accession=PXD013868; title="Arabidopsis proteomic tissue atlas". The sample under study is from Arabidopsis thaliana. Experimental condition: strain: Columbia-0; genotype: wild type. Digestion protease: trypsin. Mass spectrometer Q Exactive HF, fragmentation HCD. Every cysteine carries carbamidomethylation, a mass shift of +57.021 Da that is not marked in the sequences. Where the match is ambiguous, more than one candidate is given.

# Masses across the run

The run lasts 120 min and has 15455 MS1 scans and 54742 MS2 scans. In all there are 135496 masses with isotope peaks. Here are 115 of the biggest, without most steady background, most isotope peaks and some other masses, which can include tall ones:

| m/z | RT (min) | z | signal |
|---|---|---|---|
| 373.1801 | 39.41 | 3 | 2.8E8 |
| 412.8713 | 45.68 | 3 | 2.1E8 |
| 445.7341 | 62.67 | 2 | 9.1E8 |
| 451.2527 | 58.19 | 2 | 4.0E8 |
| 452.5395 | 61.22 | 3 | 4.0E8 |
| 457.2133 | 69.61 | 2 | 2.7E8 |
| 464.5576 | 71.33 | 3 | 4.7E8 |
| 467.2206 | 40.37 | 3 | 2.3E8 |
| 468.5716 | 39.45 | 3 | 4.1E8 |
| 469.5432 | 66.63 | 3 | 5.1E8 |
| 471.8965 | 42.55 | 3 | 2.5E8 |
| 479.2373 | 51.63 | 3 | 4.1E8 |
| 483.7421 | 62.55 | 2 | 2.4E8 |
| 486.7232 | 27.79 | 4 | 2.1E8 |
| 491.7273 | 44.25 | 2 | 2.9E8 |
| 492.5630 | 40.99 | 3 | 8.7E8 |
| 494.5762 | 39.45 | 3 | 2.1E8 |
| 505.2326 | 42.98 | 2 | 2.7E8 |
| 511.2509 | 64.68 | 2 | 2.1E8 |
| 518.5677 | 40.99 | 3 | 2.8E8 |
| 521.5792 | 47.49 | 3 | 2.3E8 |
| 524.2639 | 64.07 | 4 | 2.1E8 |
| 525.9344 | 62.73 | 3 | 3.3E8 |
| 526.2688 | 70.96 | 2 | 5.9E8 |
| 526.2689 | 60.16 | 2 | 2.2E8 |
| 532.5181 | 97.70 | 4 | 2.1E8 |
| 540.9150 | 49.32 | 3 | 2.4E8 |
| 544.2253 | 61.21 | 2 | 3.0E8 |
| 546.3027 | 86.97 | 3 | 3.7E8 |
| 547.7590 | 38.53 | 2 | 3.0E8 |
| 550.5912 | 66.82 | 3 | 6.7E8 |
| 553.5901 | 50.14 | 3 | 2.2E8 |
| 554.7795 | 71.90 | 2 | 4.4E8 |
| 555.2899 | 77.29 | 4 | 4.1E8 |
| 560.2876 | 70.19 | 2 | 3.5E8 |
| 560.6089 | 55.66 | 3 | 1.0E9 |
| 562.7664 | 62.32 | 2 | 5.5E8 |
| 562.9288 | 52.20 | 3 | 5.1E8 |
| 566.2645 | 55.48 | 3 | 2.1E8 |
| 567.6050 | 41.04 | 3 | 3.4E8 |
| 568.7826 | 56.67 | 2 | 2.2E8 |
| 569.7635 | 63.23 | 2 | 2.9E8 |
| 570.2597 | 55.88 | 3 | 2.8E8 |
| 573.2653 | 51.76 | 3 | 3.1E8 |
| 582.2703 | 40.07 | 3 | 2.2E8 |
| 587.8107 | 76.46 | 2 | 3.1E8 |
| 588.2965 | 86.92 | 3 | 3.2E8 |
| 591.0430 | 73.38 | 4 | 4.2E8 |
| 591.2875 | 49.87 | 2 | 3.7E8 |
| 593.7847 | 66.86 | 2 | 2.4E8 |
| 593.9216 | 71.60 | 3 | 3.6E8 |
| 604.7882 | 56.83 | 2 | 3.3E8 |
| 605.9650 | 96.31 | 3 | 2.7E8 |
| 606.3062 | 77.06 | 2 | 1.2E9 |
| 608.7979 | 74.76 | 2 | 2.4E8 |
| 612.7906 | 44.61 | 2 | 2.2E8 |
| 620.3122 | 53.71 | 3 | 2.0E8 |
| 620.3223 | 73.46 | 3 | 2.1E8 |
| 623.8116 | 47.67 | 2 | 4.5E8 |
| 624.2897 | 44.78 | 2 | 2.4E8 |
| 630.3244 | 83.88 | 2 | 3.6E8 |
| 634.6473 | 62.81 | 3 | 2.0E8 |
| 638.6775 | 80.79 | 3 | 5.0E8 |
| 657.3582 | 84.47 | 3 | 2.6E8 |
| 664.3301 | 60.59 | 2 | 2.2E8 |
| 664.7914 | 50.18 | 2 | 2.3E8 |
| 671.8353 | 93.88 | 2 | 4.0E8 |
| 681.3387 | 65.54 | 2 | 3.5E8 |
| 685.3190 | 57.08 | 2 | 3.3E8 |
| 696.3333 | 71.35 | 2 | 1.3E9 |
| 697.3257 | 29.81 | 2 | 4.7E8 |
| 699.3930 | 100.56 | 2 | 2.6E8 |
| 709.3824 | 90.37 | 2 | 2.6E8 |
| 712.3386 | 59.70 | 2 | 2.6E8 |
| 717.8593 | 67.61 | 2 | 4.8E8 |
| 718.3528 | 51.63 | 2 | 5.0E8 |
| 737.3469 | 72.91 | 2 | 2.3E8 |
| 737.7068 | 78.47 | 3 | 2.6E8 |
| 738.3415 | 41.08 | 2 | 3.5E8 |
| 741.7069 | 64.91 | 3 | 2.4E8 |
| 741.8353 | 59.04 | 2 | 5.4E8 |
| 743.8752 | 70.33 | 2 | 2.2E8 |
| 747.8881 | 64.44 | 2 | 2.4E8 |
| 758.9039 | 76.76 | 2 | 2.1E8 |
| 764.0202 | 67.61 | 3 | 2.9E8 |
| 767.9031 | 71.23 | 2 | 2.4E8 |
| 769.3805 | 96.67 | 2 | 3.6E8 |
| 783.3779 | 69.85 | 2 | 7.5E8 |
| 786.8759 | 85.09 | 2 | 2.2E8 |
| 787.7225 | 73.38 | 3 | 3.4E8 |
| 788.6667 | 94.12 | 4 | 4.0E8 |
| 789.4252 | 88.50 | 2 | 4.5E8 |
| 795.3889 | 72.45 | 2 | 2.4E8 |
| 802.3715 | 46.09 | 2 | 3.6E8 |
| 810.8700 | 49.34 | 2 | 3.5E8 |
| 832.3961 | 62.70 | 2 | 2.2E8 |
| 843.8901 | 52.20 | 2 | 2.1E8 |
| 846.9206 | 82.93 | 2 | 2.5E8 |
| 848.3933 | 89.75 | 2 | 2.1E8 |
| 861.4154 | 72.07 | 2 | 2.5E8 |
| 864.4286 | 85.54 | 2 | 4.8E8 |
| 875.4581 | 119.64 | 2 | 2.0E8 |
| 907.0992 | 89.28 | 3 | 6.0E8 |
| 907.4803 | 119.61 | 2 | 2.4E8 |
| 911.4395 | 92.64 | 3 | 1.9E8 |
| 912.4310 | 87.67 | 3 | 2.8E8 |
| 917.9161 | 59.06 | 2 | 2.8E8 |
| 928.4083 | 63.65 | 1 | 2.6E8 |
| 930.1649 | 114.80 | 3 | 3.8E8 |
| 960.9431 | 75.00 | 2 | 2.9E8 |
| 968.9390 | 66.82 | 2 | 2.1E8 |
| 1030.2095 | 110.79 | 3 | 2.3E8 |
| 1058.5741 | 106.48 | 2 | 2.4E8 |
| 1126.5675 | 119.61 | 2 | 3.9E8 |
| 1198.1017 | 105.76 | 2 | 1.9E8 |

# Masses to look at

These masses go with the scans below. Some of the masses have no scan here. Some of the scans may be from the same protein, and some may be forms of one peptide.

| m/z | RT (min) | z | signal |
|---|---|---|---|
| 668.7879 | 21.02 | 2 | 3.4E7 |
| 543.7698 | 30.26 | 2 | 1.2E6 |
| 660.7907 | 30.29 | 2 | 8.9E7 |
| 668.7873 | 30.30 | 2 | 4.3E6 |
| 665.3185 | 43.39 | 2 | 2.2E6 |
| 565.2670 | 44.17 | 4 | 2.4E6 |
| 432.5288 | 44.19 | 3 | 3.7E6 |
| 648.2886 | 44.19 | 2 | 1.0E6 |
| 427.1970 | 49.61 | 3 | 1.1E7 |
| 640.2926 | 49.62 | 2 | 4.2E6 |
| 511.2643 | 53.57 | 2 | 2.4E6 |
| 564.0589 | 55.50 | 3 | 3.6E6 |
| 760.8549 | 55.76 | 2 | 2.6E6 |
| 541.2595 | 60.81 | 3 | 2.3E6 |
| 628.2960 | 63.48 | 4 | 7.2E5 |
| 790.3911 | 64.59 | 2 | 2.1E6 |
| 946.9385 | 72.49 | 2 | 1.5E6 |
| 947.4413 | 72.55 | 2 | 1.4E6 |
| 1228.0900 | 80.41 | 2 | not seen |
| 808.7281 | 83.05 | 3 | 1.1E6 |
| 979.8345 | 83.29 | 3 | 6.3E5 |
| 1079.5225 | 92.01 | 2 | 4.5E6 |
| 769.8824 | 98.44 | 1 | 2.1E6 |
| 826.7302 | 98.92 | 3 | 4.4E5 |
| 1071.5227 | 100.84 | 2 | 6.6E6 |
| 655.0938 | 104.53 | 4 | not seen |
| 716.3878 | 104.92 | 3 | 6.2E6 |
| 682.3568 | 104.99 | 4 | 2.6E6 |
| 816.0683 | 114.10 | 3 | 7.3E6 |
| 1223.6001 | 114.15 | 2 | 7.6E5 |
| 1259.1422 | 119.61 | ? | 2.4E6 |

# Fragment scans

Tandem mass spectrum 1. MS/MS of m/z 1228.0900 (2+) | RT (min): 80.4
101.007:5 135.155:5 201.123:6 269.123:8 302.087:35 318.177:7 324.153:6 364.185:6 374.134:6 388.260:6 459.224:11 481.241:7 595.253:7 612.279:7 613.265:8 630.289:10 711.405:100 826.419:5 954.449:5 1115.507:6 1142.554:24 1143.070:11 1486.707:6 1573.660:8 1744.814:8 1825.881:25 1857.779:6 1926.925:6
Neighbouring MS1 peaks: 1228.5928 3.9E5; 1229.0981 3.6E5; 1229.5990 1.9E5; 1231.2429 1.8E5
Matches:
1) NGPPYTPLEFEQQQDPPELQK: 90%
Fragment annotation: b3 (269.123), internal PPE (324.153), y3 (388.260), internal PPYT (459.224), b6-H2O (612.279), b6-NH3 (613.265), b6 (630.289), y6 (711.405), y7 (826.419), y19^2 (1142.554), y12 (1486.707), b15 (1744.814), y15 (1825.881), y16 (1926.925)

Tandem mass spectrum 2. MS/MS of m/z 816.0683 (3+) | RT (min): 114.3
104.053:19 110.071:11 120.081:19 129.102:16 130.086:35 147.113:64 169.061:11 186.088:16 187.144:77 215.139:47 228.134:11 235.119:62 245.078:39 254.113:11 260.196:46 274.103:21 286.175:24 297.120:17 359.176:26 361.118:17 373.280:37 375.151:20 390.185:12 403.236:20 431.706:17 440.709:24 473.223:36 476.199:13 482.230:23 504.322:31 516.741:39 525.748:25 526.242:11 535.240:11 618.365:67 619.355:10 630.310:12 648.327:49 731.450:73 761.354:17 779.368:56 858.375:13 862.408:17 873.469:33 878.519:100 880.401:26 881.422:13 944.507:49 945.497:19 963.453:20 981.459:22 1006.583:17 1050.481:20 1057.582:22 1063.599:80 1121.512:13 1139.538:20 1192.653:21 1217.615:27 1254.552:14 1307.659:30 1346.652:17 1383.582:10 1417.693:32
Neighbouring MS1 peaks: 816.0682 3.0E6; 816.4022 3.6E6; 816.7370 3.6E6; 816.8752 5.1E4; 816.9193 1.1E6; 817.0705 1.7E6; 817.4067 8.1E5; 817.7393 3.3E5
Matches:
1) HPWNIMTTSADEGQFLNMLIK: 99%
Fragment annotation: imm. M (104.053), imm. H (110.071), imm. F (120.081), y1-H2O (129.102), y1-NH3 (130.086), y1 (147.113), internal GQ (186.088), y3^2 (187.144), internal NI (228.134), b2 (235.119), internal DE (245.078), y2 (260.196), internal SAD (274.103), internal NIM (359.176), y3 (373.280), internal TSAD (375.151), b6^2 (390.185), b7-H2O^2 (431.706), b7^2 (440.709), b8-H2O^2 (482.230), y4 (504.322), b9-H2O^2 (525.748), b9-NH3^2 (526.242), b4 (535.240), y5 (618.365), b5-H2O (630.310), b5 (648.327), y6 (731.450), b6-H2O (761.354), b6 (779.368), b15^2 (858.375), b7-H2O (862.408), y7 (878.519), b7 (880.401), b8-H2O (963.453), b8 (981.459), y8 (1006.583), b9-H2O (1050.481), y9 (1063.599), b10-H2O (1121.512), b10 (1139.538), y10 (1192.653), b11 (1254.552), y11 (1307.659), b12 (1383.582)

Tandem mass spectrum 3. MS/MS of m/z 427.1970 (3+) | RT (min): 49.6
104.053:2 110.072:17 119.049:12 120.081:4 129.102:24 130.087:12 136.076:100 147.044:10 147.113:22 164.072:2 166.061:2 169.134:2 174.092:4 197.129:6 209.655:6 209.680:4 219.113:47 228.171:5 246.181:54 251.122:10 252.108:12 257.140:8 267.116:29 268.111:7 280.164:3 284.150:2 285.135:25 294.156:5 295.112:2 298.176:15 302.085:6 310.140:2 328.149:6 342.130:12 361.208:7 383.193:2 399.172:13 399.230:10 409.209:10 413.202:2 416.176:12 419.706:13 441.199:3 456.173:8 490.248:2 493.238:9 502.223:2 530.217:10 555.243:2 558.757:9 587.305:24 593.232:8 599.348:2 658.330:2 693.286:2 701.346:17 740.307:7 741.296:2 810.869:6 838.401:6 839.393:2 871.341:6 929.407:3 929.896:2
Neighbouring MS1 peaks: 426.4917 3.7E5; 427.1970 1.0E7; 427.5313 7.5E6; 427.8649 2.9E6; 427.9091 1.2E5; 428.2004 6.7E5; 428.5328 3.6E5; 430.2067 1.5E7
Matches:
1) YMFHNPEDVK: 99%
Fragment annotation: imm. M (104.053), imm. H (110.072), imm. F (120.081), y1-H2O (129.102), y1-NH3 (130.087), imm. Y (136.076), y1 (147.113), y2-H2O (228.171), y2 (246.181), internal HN (252.108), internal FH-CO (257.140), a2 (267.116), internal FH (285.135), y5^2 (294.156), b2 (295.112), internal PED (342.130), y3 (361.208), internal MFH (416.176), y7^2 (419.706), internal PEDV (441.199), internal NPED (456.173), y4 (490.248), y8^2 (493.238), internal MFHN (530.217), y9^2 (558.757), y5 (587.305), b5 (693.286), y6 (701.346), y7 (838.401)

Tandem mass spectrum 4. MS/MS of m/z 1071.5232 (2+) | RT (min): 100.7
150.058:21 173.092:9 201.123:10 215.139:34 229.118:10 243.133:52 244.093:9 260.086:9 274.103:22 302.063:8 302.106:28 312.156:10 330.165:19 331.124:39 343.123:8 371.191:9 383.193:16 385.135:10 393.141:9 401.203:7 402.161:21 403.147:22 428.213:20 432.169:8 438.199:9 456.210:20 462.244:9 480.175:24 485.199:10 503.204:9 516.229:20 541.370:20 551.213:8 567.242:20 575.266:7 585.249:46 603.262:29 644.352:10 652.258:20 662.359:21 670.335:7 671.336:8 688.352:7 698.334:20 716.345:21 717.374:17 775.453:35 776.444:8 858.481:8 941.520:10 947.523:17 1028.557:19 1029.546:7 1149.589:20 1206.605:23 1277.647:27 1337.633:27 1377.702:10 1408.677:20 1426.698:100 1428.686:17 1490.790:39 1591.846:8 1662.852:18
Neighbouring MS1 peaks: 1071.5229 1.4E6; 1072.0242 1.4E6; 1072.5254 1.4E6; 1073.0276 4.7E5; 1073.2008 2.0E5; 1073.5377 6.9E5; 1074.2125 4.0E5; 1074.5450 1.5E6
Matches:
1) IESADSIPNLHSIITASDGAM: 99%
Fragment annotation: y1 (150.058), internal TA (173.092), internal SI (201.123), a2 (215.139), b2 (243.133), internal DGA (244.093), internal SDG (260.086), internal SAD (274.103), b3-H2O (312.156), b3 (330.165), internal ASDG (331.124), b4-H2O (383.193), y4 (393.141), b4 (401.203), internal ESAD (403.147), internal PNLH (462.244), y5 (480.175), b5 (516.229), y6 (551.213), a6 (575.266), b6-H2O (585.249), b6 (603.262), y7 (652.258), internal PNLHSI (662.359), a7 (688.352), b7-H2O (698.334), b7 (716.345), b13 (1377.702), y14-H2O (1408.677), y14 (1426.698), b14 (1490.790)

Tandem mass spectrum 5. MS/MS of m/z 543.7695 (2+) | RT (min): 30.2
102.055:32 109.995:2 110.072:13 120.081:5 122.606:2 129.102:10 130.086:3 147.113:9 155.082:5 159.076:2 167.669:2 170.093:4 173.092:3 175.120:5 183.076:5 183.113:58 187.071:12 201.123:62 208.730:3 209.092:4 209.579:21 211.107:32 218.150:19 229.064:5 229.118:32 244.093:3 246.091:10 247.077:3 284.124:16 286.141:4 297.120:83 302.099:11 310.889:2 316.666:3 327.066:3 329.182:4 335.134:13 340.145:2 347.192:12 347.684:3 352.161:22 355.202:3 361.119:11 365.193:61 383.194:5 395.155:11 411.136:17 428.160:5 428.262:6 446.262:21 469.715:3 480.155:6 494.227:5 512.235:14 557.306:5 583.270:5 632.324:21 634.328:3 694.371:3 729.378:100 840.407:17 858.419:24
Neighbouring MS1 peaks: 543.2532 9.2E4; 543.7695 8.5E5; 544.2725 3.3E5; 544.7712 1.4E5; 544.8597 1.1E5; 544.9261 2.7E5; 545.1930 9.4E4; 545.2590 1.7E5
Matches:
1) EVEPGEVEAK: 99%
Fragment annotation: a1 (102.055), y1-H2O (129.102), y1-NH3 (130.086), y1 (147.113), internal PG (155.082), internal GE-CO (159.076), internal GE (187.071), a2 (201.123), b2-H2O (211.107), y2 (218.150), b2 (229.118), internal EPG (284.124), internal GEV (286.141), y6^2 (316.666), y3-H2O (329.182), y3 (347.192), y7^2 (365.193), internal VEPG (383.194), y4 (446.262), b5-H2O (494.227), b5 (512.235), internal PGEVEA (583.270), y6 (632.324), y7 (729.378), y8-H2O (840.407), y8 (858.419)

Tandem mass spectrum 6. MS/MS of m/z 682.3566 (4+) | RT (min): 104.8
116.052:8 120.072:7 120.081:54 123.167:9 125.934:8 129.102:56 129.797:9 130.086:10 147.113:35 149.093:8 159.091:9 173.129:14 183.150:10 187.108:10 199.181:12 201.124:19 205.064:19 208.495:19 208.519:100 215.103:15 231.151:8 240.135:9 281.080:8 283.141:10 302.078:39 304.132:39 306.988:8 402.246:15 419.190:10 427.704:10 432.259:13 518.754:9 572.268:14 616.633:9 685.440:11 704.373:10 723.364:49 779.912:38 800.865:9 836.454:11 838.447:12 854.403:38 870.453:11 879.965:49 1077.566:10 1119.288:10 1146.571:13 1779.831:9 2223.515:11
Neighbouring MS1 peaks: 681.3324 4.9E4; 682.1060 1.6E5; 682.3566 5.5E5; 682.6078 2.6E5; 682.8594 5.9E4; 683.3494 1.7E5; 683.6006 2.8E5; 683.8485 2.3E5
Matches:
1) VDDKNPNALSLLGELELKNDDWVK as its M+1 isotope: 90%
Fragment annotation: y1-H2O (129.102), y1-NH3 (130.086), y1 (147.113), imm. W (159.091), a2 (187.108), b2 (215.103), internal PNA (283.141), b8-NH3^2 (419.190), b8^2 (427.704), y3 (432.259), b10-H2O^2 (518.754), b5 (572.268), y12^2 (723.364), y13^2 (779.912), y14^2 (836.454), b8 (854.403), y15^2 (879.965), y19^2 (1077.566), y9 (1146.571)

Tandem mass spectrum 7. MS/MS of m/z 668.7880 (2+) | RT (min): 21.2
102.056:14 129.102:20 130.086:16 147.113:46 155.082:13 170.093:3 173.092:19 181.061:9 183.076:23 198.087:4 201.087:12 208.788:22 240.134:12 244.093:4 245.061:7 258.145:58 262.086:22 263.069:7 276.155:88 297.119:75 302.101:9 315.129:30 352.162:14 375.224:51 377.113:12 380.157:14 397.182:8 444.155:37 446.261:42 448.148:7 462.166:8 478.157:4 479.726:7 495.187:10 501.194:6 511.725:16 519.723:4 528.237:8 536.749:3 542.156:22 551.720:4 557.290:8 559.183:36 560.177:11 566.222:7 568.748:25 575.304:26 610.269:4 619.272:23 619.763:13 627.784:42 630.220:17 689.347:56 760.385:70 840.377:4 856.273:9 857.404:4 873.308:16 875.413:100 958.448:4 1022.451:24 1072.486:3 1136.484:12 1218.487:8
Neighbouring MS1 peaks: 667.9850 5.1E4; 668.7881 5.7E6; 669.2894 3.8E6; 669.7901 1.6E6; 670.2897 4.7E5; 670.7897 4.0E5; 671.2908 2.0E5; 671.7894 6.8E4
Matches:
1) EANM[+15.9949]DANEAVEK: 99%
Fragment annotation: a1 (102.056), y1-H2O (129.102), y1-NH3 (130.086), y1 (147.113), a2 (173.092), b2-H2O (183.076), b2 (201.087), internal NE (244.093), y2-H2O (258.145), internal NM[+15.9949] (262.086), internal M[+15.9949]D (263.069), y2 (276.155), b3-H2O (297.119), b3 (315.129), y3 (375.224), internal NM[+15.9949]D (377.113), b4-H2O (444.155), y4 (446.261), internal ANM[+15.9949]D (448.148), b4 (462.166), y9-CH4SO^2 (479.726), y9^2 (511.725), y10-CH4SO^2 (536.749), y5-H2O (557.290), b5-H2O (559.183), y10^2 (568.748), y5 (575.304), b6-H2O (630.220), y6 (689.347), y7 (760.385), y8-H2O (857.404), b8-H2O (873.308), y8 (875.413), y9-CH4SO (958.448), y9 (1022.451), y10-CH4SO (1072.486), y10 (1136.484)

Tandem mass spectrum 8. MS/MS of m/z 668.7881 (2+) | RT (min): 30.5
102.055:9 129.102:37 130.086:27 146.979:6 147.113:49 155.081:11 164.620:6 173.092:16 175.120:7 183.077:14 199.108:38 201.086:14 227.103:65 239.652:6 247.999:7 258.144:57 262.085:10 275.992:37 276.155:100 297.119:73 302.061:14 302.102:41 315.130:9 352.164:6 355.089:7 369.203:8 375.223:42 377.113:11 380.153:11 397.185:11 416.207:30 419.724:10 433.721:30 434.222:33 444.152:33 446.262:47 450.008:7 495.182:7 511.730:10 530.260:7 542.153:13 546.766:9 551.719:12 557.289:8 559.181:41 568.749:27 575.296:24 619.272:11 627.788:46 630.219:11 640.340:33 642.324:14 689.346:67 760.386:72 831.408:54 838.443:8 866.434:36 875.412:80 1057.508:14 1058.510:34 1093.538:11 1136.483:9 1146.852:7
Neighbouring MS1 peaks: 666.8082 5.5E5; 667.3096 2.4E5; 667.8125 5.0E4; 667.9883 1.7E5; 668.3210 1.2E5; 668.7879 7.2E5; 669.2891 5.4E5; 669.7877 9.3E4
The same precursor as scan 7, but 9 min later. Recurring here: scan 7's y4, y5, y6, y7, y8, y9^2, y10 and y10^2.
Matches:
1) EANM[+15.9949]DANEAVEK: 99%
Fragment annotation: a1 (102.055), y1-H2O (129.102), y1-NH3 (130.086), y1 (147.113), a2 (173.092), b2-H2O (183.077), b2 (201.086), y2-H2O (258.144), internal NM[+15.9949] (262.085), y2 (276.155), b3-H2O (297.119), b3 (315.130), y3 (375.223), internal NM[+15.9949]D (377.113), b4-H2O (444.152), y4 (446.262), y9^2 (511.730), y5-H2O (557.289), b5-H2O (559.181), y10^2 (568.749), y5 (575.296), b6-H2O (630.219), y6 (689.346), y7 (760.386), y8 (875.412), y10 (1136.483)

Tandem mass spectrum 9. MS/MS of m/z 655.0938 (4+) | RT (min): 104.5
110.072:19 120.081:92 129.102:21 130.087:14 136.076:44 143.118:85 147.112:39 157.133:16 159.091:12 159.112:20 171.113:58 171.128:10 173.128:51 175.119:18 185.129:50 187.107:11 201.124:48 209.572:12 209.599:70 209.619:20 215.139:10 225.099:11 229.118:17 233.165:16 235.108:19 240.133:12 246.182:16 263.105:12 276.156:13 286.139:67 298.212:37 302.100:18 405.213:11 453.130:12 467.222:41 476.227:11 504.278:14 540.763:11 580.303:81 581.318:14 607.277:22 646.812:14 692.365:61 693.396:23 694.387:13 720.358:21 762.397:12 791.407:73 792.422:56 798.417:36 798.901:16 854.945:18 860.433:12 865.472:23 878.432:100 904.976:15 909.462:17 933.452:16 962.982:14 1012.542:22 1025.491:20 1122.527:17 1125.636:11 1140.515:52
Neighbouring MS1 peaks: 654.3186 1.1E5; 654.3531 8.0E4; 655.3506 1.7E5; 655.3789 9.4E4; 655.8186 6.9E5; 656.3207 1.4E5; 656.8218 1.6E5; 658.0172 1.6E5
Matches:
1) HSLEILSELATRDPYTVAMTLEK: 90%
Fragment annotation: imm. H (110.072), y1-H2O (129.102), y1-NH3 (130.087), imm. Y (136.076), y1 (147.112), b2 (225.099), y2 (276.156), b4 (467.222), b5 (580.303), y6 (692.365), b6 (693.396), y14^2 (798.417), y15^2 (854.945), b16-H2O^2 (904.976), b8 (909.462), y17^2 (962.982)
Likely co-fragmented peptide: GLDFSALMDDVK [z=2] - b2 (171.113), y2 (246.182), b3 (286.139), y5 (607.277), y6 (720.358), y8 (878.432), y9 (1025.491), y10 (1140.515)

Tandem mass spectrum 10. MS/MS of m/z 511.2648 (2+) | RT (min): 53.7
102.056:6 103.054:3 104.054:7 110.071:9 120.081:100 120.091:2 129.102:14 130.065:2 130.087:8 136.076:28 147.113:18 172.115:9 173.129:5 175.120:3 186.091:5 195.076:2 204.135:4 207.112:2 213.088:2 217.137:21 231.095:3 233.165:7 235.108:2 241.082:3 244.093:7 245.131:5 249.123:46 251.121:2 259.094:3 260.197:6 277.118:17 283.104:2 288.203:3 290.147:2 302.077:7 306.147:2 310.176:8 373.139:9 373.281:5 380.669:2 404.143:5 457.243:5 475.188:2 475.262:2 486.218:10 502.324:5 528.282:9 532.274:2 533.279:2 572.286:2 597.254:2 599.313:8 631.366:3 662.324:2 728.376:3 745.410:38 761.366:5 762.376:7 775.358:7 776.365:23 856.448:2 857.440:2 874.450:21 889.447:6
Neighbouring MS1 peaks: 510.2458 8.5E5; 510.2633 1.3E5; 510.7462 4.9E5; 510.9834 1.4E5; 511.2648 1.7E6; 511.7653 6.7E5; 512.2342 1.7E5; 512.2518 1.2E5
Matches:
1) FENEELIK: 99%
Fragment annotation: imm. E (102.056), imm. F (120.081), y1-H2O (129.102), y1-NH3 (130.087), y1 (147.113), internal EE-H2O (241.082), internal EN (244.093), a2 (249.123), internal EE (259.094), y2 (260.197), b2 (277.118), y3 (373.281), internal NEEL (486.218), y4 (502.324), y5 (631.366), y6-NH3 (728.376), y6 (745.410), y7-H2O (856.448), y7 (874.450)

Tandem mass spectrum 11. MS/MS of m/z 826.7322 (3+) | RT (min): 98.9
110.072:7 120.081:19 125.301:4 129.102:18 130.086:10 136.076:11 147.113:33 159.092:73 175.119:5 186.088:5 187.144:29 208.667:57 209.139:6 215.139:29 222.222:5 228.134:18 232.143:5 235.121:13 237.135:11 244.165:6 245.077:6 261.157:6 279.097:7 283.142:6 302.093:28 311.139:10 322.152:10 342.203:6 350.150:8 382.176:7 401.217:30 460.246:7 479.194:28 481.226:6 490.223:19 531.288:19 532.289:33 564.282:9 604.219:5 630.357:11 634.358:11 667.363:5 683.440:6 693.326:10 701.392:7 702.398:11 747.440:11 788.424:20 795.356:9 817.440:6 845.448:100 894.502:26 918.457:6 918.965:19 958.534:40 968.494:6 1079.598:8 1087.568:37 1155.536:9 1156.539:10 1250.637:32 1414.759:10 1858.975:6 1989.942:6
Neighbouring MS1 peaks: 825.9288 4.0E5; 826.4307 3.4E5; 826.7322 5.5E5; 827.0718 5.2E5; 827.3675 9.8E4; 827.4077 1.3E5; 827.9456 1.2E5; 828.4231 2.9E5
Compared with scan 2, the neutral mass is about 31.99 Da heavier. Shared peaks include that scan's b2, y1 and y3^2.
Matches:
1) HPWNIM[+15.9949]TTSADEGQFLNM[+15.9949]LIK: 90%
Fragment annotation: imm. H (110.072), imm. F (120.081), y1-H2O (129.102), y1-NH3 (130.086), y1 (147.113), imm. W (159.092), y3^2 (187.144), b2 (235.121), b8-H2O^2 (490.223), y5 (634.358), y6-CH4SO (683.440), y6 (747.440), b6 (795.356), y7 (894.502), y9 (1079.598), b10 (1155.536), b10 13C (1156.539)

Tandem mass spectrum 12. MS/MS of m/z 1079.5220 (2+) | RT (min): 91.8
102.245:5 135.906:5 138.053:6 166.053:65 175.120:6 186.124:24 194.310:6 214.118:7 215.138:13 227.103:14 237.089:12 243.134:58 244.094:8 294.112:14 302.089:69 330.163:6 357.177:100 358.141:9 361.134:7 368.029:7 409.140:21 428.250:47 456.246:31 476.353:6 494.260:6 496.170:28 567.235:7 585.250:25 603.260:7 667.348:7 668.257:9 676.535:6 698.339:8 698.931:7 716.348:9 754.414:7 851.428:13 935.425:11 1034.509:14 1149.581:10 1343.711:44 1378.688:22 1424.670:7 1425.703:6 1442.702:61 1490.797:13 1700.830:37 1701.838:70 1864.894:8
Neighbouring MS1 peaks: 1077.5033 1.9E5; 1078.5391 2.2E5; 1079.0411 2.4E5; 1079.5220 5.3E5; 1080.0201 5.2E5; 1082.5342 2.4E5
Against scan 4, the neutral mass is about 16.00 Da heavier. Shared peaks include that scan's b2, b3, b6, b7 and b14. Shifted by that mass: that scan's y1 to 166.053, y4 to 409.140, y5 to 496.170, y7 to 668.257, y14 to 1442.702.
Matches:
1) IESADSIPNLHSIITASDGAM[+15.9949]: 99%
Fragment annotation: y1 (166.053), a2 (215.138), y2 (237.089), b2 (243.134), internal DGA (244.094), y3 (294.112), b3 (330.163), internal SADS (361.134), y4 (409.140), y5 (496.170), b6-H2O (585.250), b6 (603.260), y7 (668.257), b7-H2O (698.339), b7 (716.348), y14-CH4SO (1378.688), y14-H2O (1424.670), y14 (1442.702), b14 (1490.797)

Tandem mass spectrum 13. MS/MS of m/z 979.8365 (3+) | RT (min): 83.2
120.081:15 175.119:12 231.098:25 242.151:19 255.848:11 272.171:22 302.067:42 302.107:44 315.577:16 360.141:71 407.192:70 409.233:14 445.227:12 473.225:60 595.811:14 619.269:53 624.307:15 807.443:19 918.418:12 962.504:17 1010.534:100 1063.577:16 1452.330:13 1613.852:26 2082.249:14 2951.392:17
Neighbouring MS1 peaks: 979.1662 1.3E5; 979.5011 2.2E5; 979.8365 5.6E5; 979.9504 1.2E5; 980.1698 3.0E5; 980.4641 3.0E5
Matches:
1) TEELIDQSPPPDPDPIQNSNLIIHPR as its M+2 isotope: 90%
Fragment annotation: y1 (175.119), b2 (231.098), internal IQ (242.151), y2 (272.171), b3 (360.141), internal PPPD (407.192), y3 (409.233), a4 (445.227), b4 (473.225), internal PPPDPD (619.269), y14^2 (807.443), y18^2 (1010.534)

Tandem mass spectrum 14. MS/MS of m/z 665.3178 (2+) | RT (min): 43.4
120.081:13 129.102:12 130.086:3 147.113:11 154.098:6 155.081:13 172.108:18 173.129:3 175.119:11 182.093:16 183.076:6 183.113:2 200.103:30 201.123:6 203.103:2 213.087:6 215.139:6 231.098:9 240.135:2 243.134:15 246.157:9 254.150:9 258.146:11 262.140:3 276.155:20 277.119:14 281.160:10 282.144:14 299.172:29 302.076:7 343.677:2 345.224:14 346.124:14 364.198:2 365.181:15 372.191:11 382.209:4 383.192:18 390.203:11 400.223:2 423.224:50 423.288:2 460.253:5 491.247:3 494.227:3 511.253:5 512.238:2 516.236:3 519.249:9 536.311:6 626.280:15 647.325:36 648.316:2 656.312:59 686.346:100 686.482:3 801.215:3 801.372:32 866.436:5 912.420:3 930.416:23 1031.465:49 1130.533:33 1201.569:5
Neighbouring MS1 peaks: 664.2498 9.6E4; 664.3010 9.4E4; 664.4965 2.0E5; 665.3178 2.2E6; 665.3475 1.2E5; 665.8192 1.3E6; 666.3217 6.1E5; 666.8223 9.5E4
Matches:
1) QAVTEDPEDAVR: 99%
Fragment annotation: a2 (172.108), internal VT-CO (173.129), y1 (175.119), b2-H2O (182.093), b2-NH3 (183.076), internal VT-H2O (183.113), b2 (200.103), internal VT (201.123), internal TE-CO (203.103), internal DP (213.087), internal TE (231.098), b3-H2O (281.160), b3-NH3 (282.144), b3 (299.172), y6^2 (343.677), y3 (345.224), internal TED (346.124), b4-H2O (382.209), b4-NH3 (383.192), b4 (400.223), y4 (460.253), b5-H2O (511.253), b5-NH3 (512.238), y9^2 (516.236), b6-H2O (626.280), precursor-H2O^2 (656.312), y6 (686.346), y7 (801.372), y8 (930.416), y9 (1031.465), y10 (1130.533), y11 (1201.569)

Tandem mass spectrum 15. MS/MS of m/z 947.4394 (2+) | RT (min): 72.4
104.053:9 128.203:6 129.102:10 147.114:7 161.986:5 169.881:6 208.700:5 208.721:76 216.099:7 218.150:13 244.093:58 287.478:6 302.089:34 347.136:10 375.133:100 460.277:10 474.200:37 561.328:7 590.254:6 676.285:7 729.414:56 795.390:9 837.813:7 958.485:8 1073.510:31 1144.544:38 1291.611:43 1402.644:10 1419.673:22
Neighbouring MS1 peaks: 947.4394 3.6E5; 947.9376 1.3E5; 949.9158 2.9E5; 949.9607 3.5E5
Matches:
1) NEMVQFADNDPATLEAK as its M+1 isotope: 99%
Fragment annotation: imm. M (104.053), y1-H2O (129.102), y1 (147.114), a2 (216.099), y2 (218.150), b2 (244.093), a3 (347.136), b3 (375.133), y4 (460.277), b4 (474.200), y5 (561.328), y7 (729.414), y9 (958.485), y10 (1073.510), y11 (1144.544), y12 (1291.611), y13-NH3 (1402.644), y13 (1419.673)

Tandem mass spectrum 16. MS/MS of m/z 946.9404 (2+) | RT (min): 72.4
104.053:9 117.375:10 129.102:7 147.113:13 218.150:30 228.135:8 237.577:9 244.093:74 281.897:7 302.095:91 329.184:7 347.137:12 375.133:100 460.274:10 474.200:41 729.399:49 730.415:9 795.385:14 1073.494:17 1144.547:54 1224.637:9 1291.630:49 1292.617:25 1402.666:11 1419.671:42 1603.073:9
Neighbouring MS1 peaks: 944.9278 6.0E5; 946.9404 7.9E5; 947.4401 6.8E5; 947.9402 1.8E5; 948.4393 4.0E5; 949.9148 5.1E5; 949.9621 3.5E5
Matches:
1) NEMVQFADNDPATLEAK: 99%
Fragment annotation: imm. M (104.053), y1-H2O (129.102), y1 (147.113), y2 (218.150), internal VQ (228.135), b2 (244.093), y3-H2O (329.184), a3 (347.137), b3 (375.133), y4 (460.274), b4 (474.200), y10 (1073.494), y11 (1144.547), y12 (1291.630), y13-NH3 (1402.666), y13 (1419.671)

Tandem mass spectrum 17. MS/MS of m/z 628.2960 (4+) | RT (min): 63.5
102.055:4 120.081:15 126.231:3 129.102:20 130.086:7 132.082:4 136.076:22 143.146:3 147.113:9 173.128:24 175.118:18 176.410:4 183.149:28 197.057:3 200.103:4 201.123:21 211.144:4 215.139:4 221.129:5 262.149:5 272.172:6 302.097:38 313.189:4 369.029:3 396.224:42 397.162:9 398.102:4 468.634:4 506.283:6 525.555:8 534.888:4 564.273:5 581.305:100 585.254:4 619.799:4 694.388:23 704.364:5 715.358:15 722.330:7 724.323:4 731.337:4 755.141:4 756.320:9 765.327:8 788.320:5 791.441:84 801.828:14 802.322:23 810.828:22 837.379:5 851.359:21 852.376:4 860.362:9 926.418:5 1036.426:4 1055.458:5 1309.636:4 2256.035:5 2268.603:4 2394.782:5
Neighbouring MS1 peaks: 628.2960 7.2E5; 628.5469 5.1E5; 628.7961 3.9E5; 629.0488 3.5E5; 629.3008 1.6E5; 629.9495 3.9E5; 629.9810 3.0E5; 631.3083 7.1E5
Matches:
1) QALKMEEEDRDDCVPIGSYVR: 90%
Fragment annotation: imm. E (102.055), imm. Y (136.076), y1 (175.118), internal PI-CO (183.149), b2 (200.103), internal PI (211.144), b3 (313.189), y7^2 (396.224), y5-NH3 (564.273), y5 (581.305), y6 (694.388), y7 (791.441), b13-H2O^2 (801.828), b13-NH3^2 (802.322), b13^2 (810.828), b14-H2O^2 (851.359), b14^2 (860.362)

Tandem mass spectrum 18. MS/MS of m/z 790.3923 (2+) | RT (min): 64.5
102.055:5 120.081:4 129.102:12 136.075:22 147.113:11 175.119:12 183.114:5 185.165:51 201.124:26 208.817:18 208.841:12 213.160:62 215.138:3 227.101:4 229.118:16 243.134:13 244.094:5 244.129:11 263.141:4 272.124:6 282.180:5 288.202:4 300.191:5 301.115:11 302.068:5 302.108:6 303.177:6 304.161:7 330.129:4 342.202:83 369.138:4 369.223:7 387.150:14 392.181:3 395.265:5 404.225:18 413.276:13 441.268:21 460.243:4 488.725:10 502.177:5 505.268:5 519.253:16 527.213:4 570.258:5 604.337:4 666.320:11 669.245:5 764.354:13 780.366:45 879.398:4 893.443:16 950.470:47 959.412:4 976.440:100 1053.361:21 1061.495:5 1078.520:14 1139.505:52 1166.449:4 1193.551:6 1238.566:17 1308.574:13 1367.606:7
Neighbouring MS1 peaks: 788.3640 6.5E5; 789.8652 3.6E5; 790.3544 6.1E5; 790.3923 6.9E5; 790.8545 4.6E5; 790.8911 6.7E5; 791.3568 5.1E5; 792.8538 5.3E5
Matches:
1) VLEVYPDNCETLK: 90%
Fragment annotation: imm. E (102.055), y1-H2O (129.102), imm. Y (136.075), y1 (147.113), a2 (185.165), internal EV-CO (201.124), b2 (213.160), internal TL (215.138), internal EV (229.118), internal LE (243.134), internal VY (263.141), b3 (342.202), internal EVY (392.181), a4 (413.276), b4 (441.268), y8^2 (488.725), internal LEVY (505.268), y9^2 (570.258), b5 (604.337), y6 (764.354), y7 (879.398), y8-NH3 (959.412), y8 (976.440), y9 (1139.505), y10 (1238.566), y11 (1367.606)

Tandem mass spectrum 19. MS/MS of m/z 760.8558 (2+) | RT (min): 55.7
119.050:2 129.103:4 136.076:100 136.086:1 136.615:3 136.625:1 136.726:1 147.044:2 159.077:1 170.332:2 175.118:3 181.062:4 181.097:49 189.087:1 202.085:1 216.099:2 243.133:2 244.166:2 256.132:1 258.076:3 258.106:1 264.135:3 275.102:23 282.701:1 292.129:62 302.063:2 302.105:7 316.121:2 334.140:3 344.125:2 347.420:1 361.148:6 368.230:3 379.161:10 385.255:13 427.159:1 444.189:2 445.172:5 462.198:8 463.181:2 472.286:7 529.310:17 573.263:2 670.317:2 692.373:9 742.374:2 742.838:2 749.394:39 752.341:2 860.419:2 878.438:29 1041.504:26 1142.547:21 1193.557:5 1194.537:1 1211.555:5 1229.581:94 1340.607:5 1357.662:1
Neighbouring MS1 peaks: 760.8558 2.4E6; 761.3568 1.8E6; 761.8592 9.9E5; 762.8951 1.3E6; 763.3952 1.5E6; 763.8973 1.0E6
Matches:
1) YQSTYEGYGSPIR: 99%
Fragment annotation: imm. Y (136.076), y1 (175.118), internal ST (189.087), internal QS (216.099), a2 (264.135), b2-NH3 (275.102), b2 (292.129), b3-H2O (361.148), y3-NH3 (368.230), b3 (379.161), y3 (385.255), b4-H2O (462.198), b4-NH3 (463.181), y4 (472.286), y5 (529.310), y12-H2O^2 (670.317), y6 (692.373), y7 (749.394), precursor-NH3^2 (752.341), y8-H2O (860.419), y8 (878.438), y9 (1041.504), y10 (1142.547), y11 (1229.581), y12-NH3 (1340.607)

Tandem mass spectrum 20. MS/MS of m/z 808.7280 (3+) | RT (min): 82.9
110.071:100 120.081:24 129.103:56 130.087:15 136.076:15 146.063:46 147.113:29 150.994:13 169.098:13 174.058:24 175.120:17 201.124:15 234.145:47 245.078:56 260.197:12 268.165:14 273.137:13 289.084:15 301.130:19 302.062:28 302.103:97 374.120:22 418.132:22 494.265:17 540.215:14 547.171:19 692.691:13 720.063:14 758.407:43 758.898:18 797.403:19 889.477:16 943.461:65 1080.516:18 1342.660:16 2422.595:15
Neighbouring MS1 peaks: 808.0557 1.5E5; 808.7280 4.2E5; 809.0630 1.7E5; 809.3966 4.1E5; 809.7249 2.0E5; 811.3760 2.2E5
Matches: no reliable match

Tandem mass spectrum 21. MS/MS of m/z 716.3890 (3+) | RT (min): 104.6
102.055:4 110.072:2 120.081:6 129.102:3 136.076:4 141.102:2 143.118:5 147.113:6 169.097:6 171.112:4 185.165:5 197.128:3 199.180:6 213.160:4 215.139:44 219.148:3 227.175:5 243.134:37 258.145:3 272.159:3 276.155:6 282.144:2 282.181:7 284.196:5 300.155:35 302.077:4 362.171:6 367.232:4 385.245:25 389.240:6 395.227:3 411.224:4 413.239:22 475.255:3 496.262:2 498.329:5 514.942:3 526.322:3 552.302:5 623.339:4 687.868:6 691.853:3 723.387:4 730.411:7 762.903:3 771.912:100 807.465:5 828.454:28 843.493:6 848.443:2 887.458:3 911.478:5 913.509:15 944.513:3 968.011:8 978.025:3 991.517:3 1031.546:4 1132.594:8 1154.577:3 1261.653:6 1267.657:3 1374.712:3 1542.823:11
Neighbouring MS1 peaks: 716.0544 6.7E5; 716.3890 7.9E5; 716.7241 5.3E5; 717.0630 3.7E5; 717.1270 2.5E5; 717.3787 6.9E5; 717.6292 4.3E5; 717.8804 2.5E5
Matches: none found

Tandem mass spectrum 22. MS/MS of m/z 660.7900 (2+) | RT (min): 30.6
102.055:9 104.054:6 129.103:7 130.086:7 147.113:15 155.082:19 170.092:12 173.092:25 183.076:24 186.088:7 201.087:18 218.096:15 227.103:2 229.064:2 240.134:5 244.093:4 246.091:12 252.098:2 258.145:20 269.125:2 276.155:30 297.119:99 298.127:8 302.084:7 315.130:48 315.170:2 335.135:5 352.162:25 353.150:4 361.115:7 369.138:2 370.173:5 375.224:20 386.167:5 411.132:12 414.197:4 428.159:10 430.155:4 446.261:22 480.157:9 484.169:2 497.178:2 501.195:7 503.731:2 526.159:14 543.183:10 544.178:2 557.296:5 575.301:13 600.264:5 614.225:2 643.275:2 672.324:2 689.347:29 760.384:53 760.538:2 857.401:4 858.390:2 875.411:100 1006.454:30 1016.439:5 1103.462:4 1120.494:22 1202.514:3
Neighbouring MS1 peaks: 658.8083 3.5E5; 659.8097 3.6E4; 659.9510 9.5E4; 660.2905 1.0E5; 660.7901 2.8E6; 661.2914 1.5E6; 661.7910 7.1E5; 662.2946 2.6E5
Compared with scan 7, the neutral mass is about 16.00 Da lighter. The peaks in common include that scan's y1, y2, y3, y4, y5, y6, y7 and y8. Moved by the same mass, divided by the ion's charge: that scan's y9 to 1006.454, y9^2 to 503.731, y10 to 1120.494.
Matches:
1) EANMDANEAVEK: 99%
Fragment annotation: a1 (102.055), imm. M (104.054), y1-H2O (129.103), y1-NH3 (130.086), y1 (147.113), a2 (173.092), b2-H2O (183.076), internal AN (186.088), b2 (201.087), internal NM-CO (218.096), internal NE (244.093), internal NM (246.091), y2-H2O (258.145), y2 (276.155), b3-H2O (297.119), b3 (315.130), internal NMD (361.115), y3 (375.224), internal ANEA (386.167), internal NEAV (414.197), b4-H2O (428.159), internal DANE (430.155), y4 (446.261), y9^2 (503.731), b5-H2O (543.183), y5-H2O (557.296), y5 (575.301), b6-H2O (614.225), y6-NH3 (672.324), y6 (689.347), y7 (760.384), y8-H2O (857.401), y8-NH3 (858.390), y8 (875.411), y9 (1006.454), y10-NH3 (1103.462), y10 (1120.494)

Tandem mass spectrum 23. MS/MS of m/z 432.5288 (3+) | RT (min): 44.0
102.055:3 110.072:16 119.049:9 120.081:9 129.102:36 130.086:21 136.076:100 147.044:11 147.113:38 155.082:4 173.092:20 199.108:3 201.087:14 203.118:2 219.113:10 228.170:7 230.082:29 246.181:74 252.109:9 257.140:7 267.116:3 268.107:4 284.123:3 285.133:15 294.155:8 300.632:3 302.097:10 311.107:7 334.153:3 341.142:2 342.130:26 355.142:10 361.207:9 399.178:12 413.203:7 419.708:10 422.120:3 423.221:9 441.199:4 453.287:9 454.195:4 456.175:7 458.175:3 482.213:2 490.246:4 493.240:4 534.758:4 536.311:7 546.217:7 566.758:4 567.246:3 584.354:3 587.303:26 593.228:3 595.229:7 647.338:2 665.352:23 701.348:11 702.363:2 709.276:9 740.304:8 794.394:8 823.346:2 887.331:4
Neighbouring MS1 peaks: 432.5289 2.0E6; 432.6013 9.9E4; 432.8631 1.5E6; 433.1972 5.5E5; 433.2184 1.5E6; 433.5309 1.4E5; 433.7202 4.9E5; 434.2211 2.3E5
Against scan 3, the neutral mass is about 16.00 Da heavier. Recurring here: that scan's y2, y3, y4, y5, y5^2, y6, y7^2 and y8^2. Moved by the same mass, divided by the ion's charge: that scan's b2 to 311.107, b5 to 709.276, y9^2 to 566.758.
Matches:
1) YM[+15.9949]FHNPEDVK: 99%
Fragment annotation: imm. E (102.055), imm. H (110.072), imm. F (120.081), y1-H2O (129.102), y1-NH3 (130.086), imm. Y (136.076), y1 (147.113), y2-H2O (228.170), y2 (246.181), internal HN (252.109), internal FH-CO (257.140), internal FH (285.133), y5^2 (294.155), b2 (311.107), internal PED (342.130), b5^2 (355.142), y3 (361.207), internal FHN (399.178), y7^2 (419.708), internal PEDV (441.199), internal NPED (456.175), b3 (458.175), y4 (490.246), y8^2 (493.240), y9-CH4SO^2 (534.758), internal M[+15.9949]FHN (546.217), y9^2 (566.758), y5 (587.303), b4 (595.229), y6 (701.348), b5 (709.276)

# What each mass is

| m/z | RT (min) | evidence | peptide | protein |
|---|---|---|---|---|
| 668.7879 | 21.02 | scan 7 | EANM[+15.9949]DANEAVEK | GBF-interacting protein 1 N-terminal domain-containing protein (Q9LVK1) |
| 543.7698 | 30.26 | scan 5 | EVEPGEVEAK | hypothetical protein (A0A178ULM2) |
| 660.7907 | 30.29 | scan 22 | EANMDANEAVEK | GBF-interacting protein 1 N-terminal domain-containing protein (Q9LVK1) |
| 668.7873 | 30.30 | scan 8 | EANM[+15.9949]DANEAVEK | GBF-interacting protein 1 N-terminal domain-containing protein (Q9LVK1) |
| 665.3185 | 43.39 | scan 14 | QAVTEDPEDAVR | hypothetical protein (A0A178ULM2) |
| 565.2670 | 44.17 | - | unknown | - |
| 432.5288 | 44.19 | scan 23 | YM[+15.9949]FHNPEDVK | F7F22.4 (Q9SHN6) |
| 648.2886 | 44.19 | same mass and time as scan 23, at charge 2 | YM[+15.9949]FHNPEDVK | F7F22.4 (Q9SHN6) |
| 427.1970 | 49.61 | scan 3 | YMFHNPEDVK | F7F22.4 (Q9SHN6) |
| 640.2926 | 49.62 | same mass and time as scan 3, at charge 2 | YMFHNPEDVK | F7F22.4 (Q9SHN6) |
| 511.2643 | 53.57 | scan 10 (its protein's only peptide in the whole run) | FENEELIK | hypothetical protein (A0A7G2F741) (rests on one peptide) |
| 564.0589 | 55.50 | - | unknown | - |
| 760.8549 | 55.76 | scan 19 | YQSTYEGYGSPIR | TASH3 |
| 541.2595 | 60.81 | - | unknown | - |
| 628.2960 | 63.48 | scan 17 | QALKMEEEDRDDCVPIGSYVR | F7F22.4 (Q9SHN6) |
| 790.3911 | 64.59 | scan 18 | VLEVYPDNCETLK | VIP6 |
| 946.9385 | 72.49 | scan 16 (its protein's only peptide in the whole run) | NEMVQFADNDPATLEAK | MND1 (rests on one peptide) |
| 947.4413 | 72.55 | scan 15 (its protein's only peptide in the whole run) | NEMVQFADNDPATLEAK as its M+1 isotope | MND1 (rests on one peptide) |
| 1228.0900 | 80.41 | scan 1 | NGPPYTPLEFEQQQDPPELQK | GBF-interacting protein 1 N-terminal domain-containing protein (Q9LVK1) |
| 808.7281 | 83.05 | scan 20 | unknown | - |
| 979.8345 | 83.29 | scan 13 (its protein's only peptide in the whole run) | TEELIDQSPPPDPDPIQNSNLIIHPR as its M+2 isotope | TBCC domain-containing protein 1 (A0A7G2ED75) (rests on one peptide) |
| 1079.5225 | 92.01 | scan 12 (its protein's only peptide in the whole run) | IESADSIPNLHSIITASDGAM[+15.9949] | PKP2 (rests on one peptide) |
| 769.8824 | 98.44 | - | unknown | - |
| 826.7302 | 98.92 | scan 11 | HPWNIM[+15.9949]TTSADEGQFLNM[+15.9949]LIK | CCOAOMT1 |
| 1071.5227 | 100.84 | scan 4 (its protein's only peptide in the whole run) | IESADSIPNLHSIITASDGAM | PKP2 (rests on one peptide) |
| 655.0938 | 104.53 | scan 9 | HSLEILSELATRDPYTVAMTLEK | TASH3 |
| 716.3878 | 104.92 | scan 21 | unknown | - |
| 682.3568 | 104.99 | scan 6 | VDDKNPNALSLLGELELKNDDWVK as its M+1 isotope | VIP6 |
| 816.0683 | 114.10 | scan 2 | HPWNIMTTSADEGQFLNMLIK | CCOAOMT1 |
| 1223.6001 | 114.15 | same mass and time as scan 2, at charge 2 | HPWNIMTTSADEGQFLNMLIK | CCOAOMT1 |
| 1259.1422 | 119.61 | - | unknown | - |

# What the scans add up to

- Scans 1, 7, 8 and 22: 2 peptides of GBF-interacting protein 1 N-terminal domain-containing protein (Q9LVK1). These scans cover residues 44-55 and 530-550 of its 870 residues.
- Scans 3, 17 and 23: 2 peptides of F7F22.4 (Q9SHN6). These scans cover residues 514-534 and 712-721 of its 813 residues.
- Scans 5 and 14: 2 peptides of hypothetical protein (At5g63200, A0A178ULM2). These scans cover residues 72-81 and 474-485 of its 649 residues.
- Scans 6 and 18: 2 peptides of Protein CTR9 homolog (VIP6, B5X0I6). These scans cover residues 369-381 and 587-610 of its 1091 residues.
- Scans 9 and 19: 2 peptides of SH3 domain-containing protein (TASH3, F4IL68). These scans cover residues 325-347 and 1083-1095 of its 1198 residues.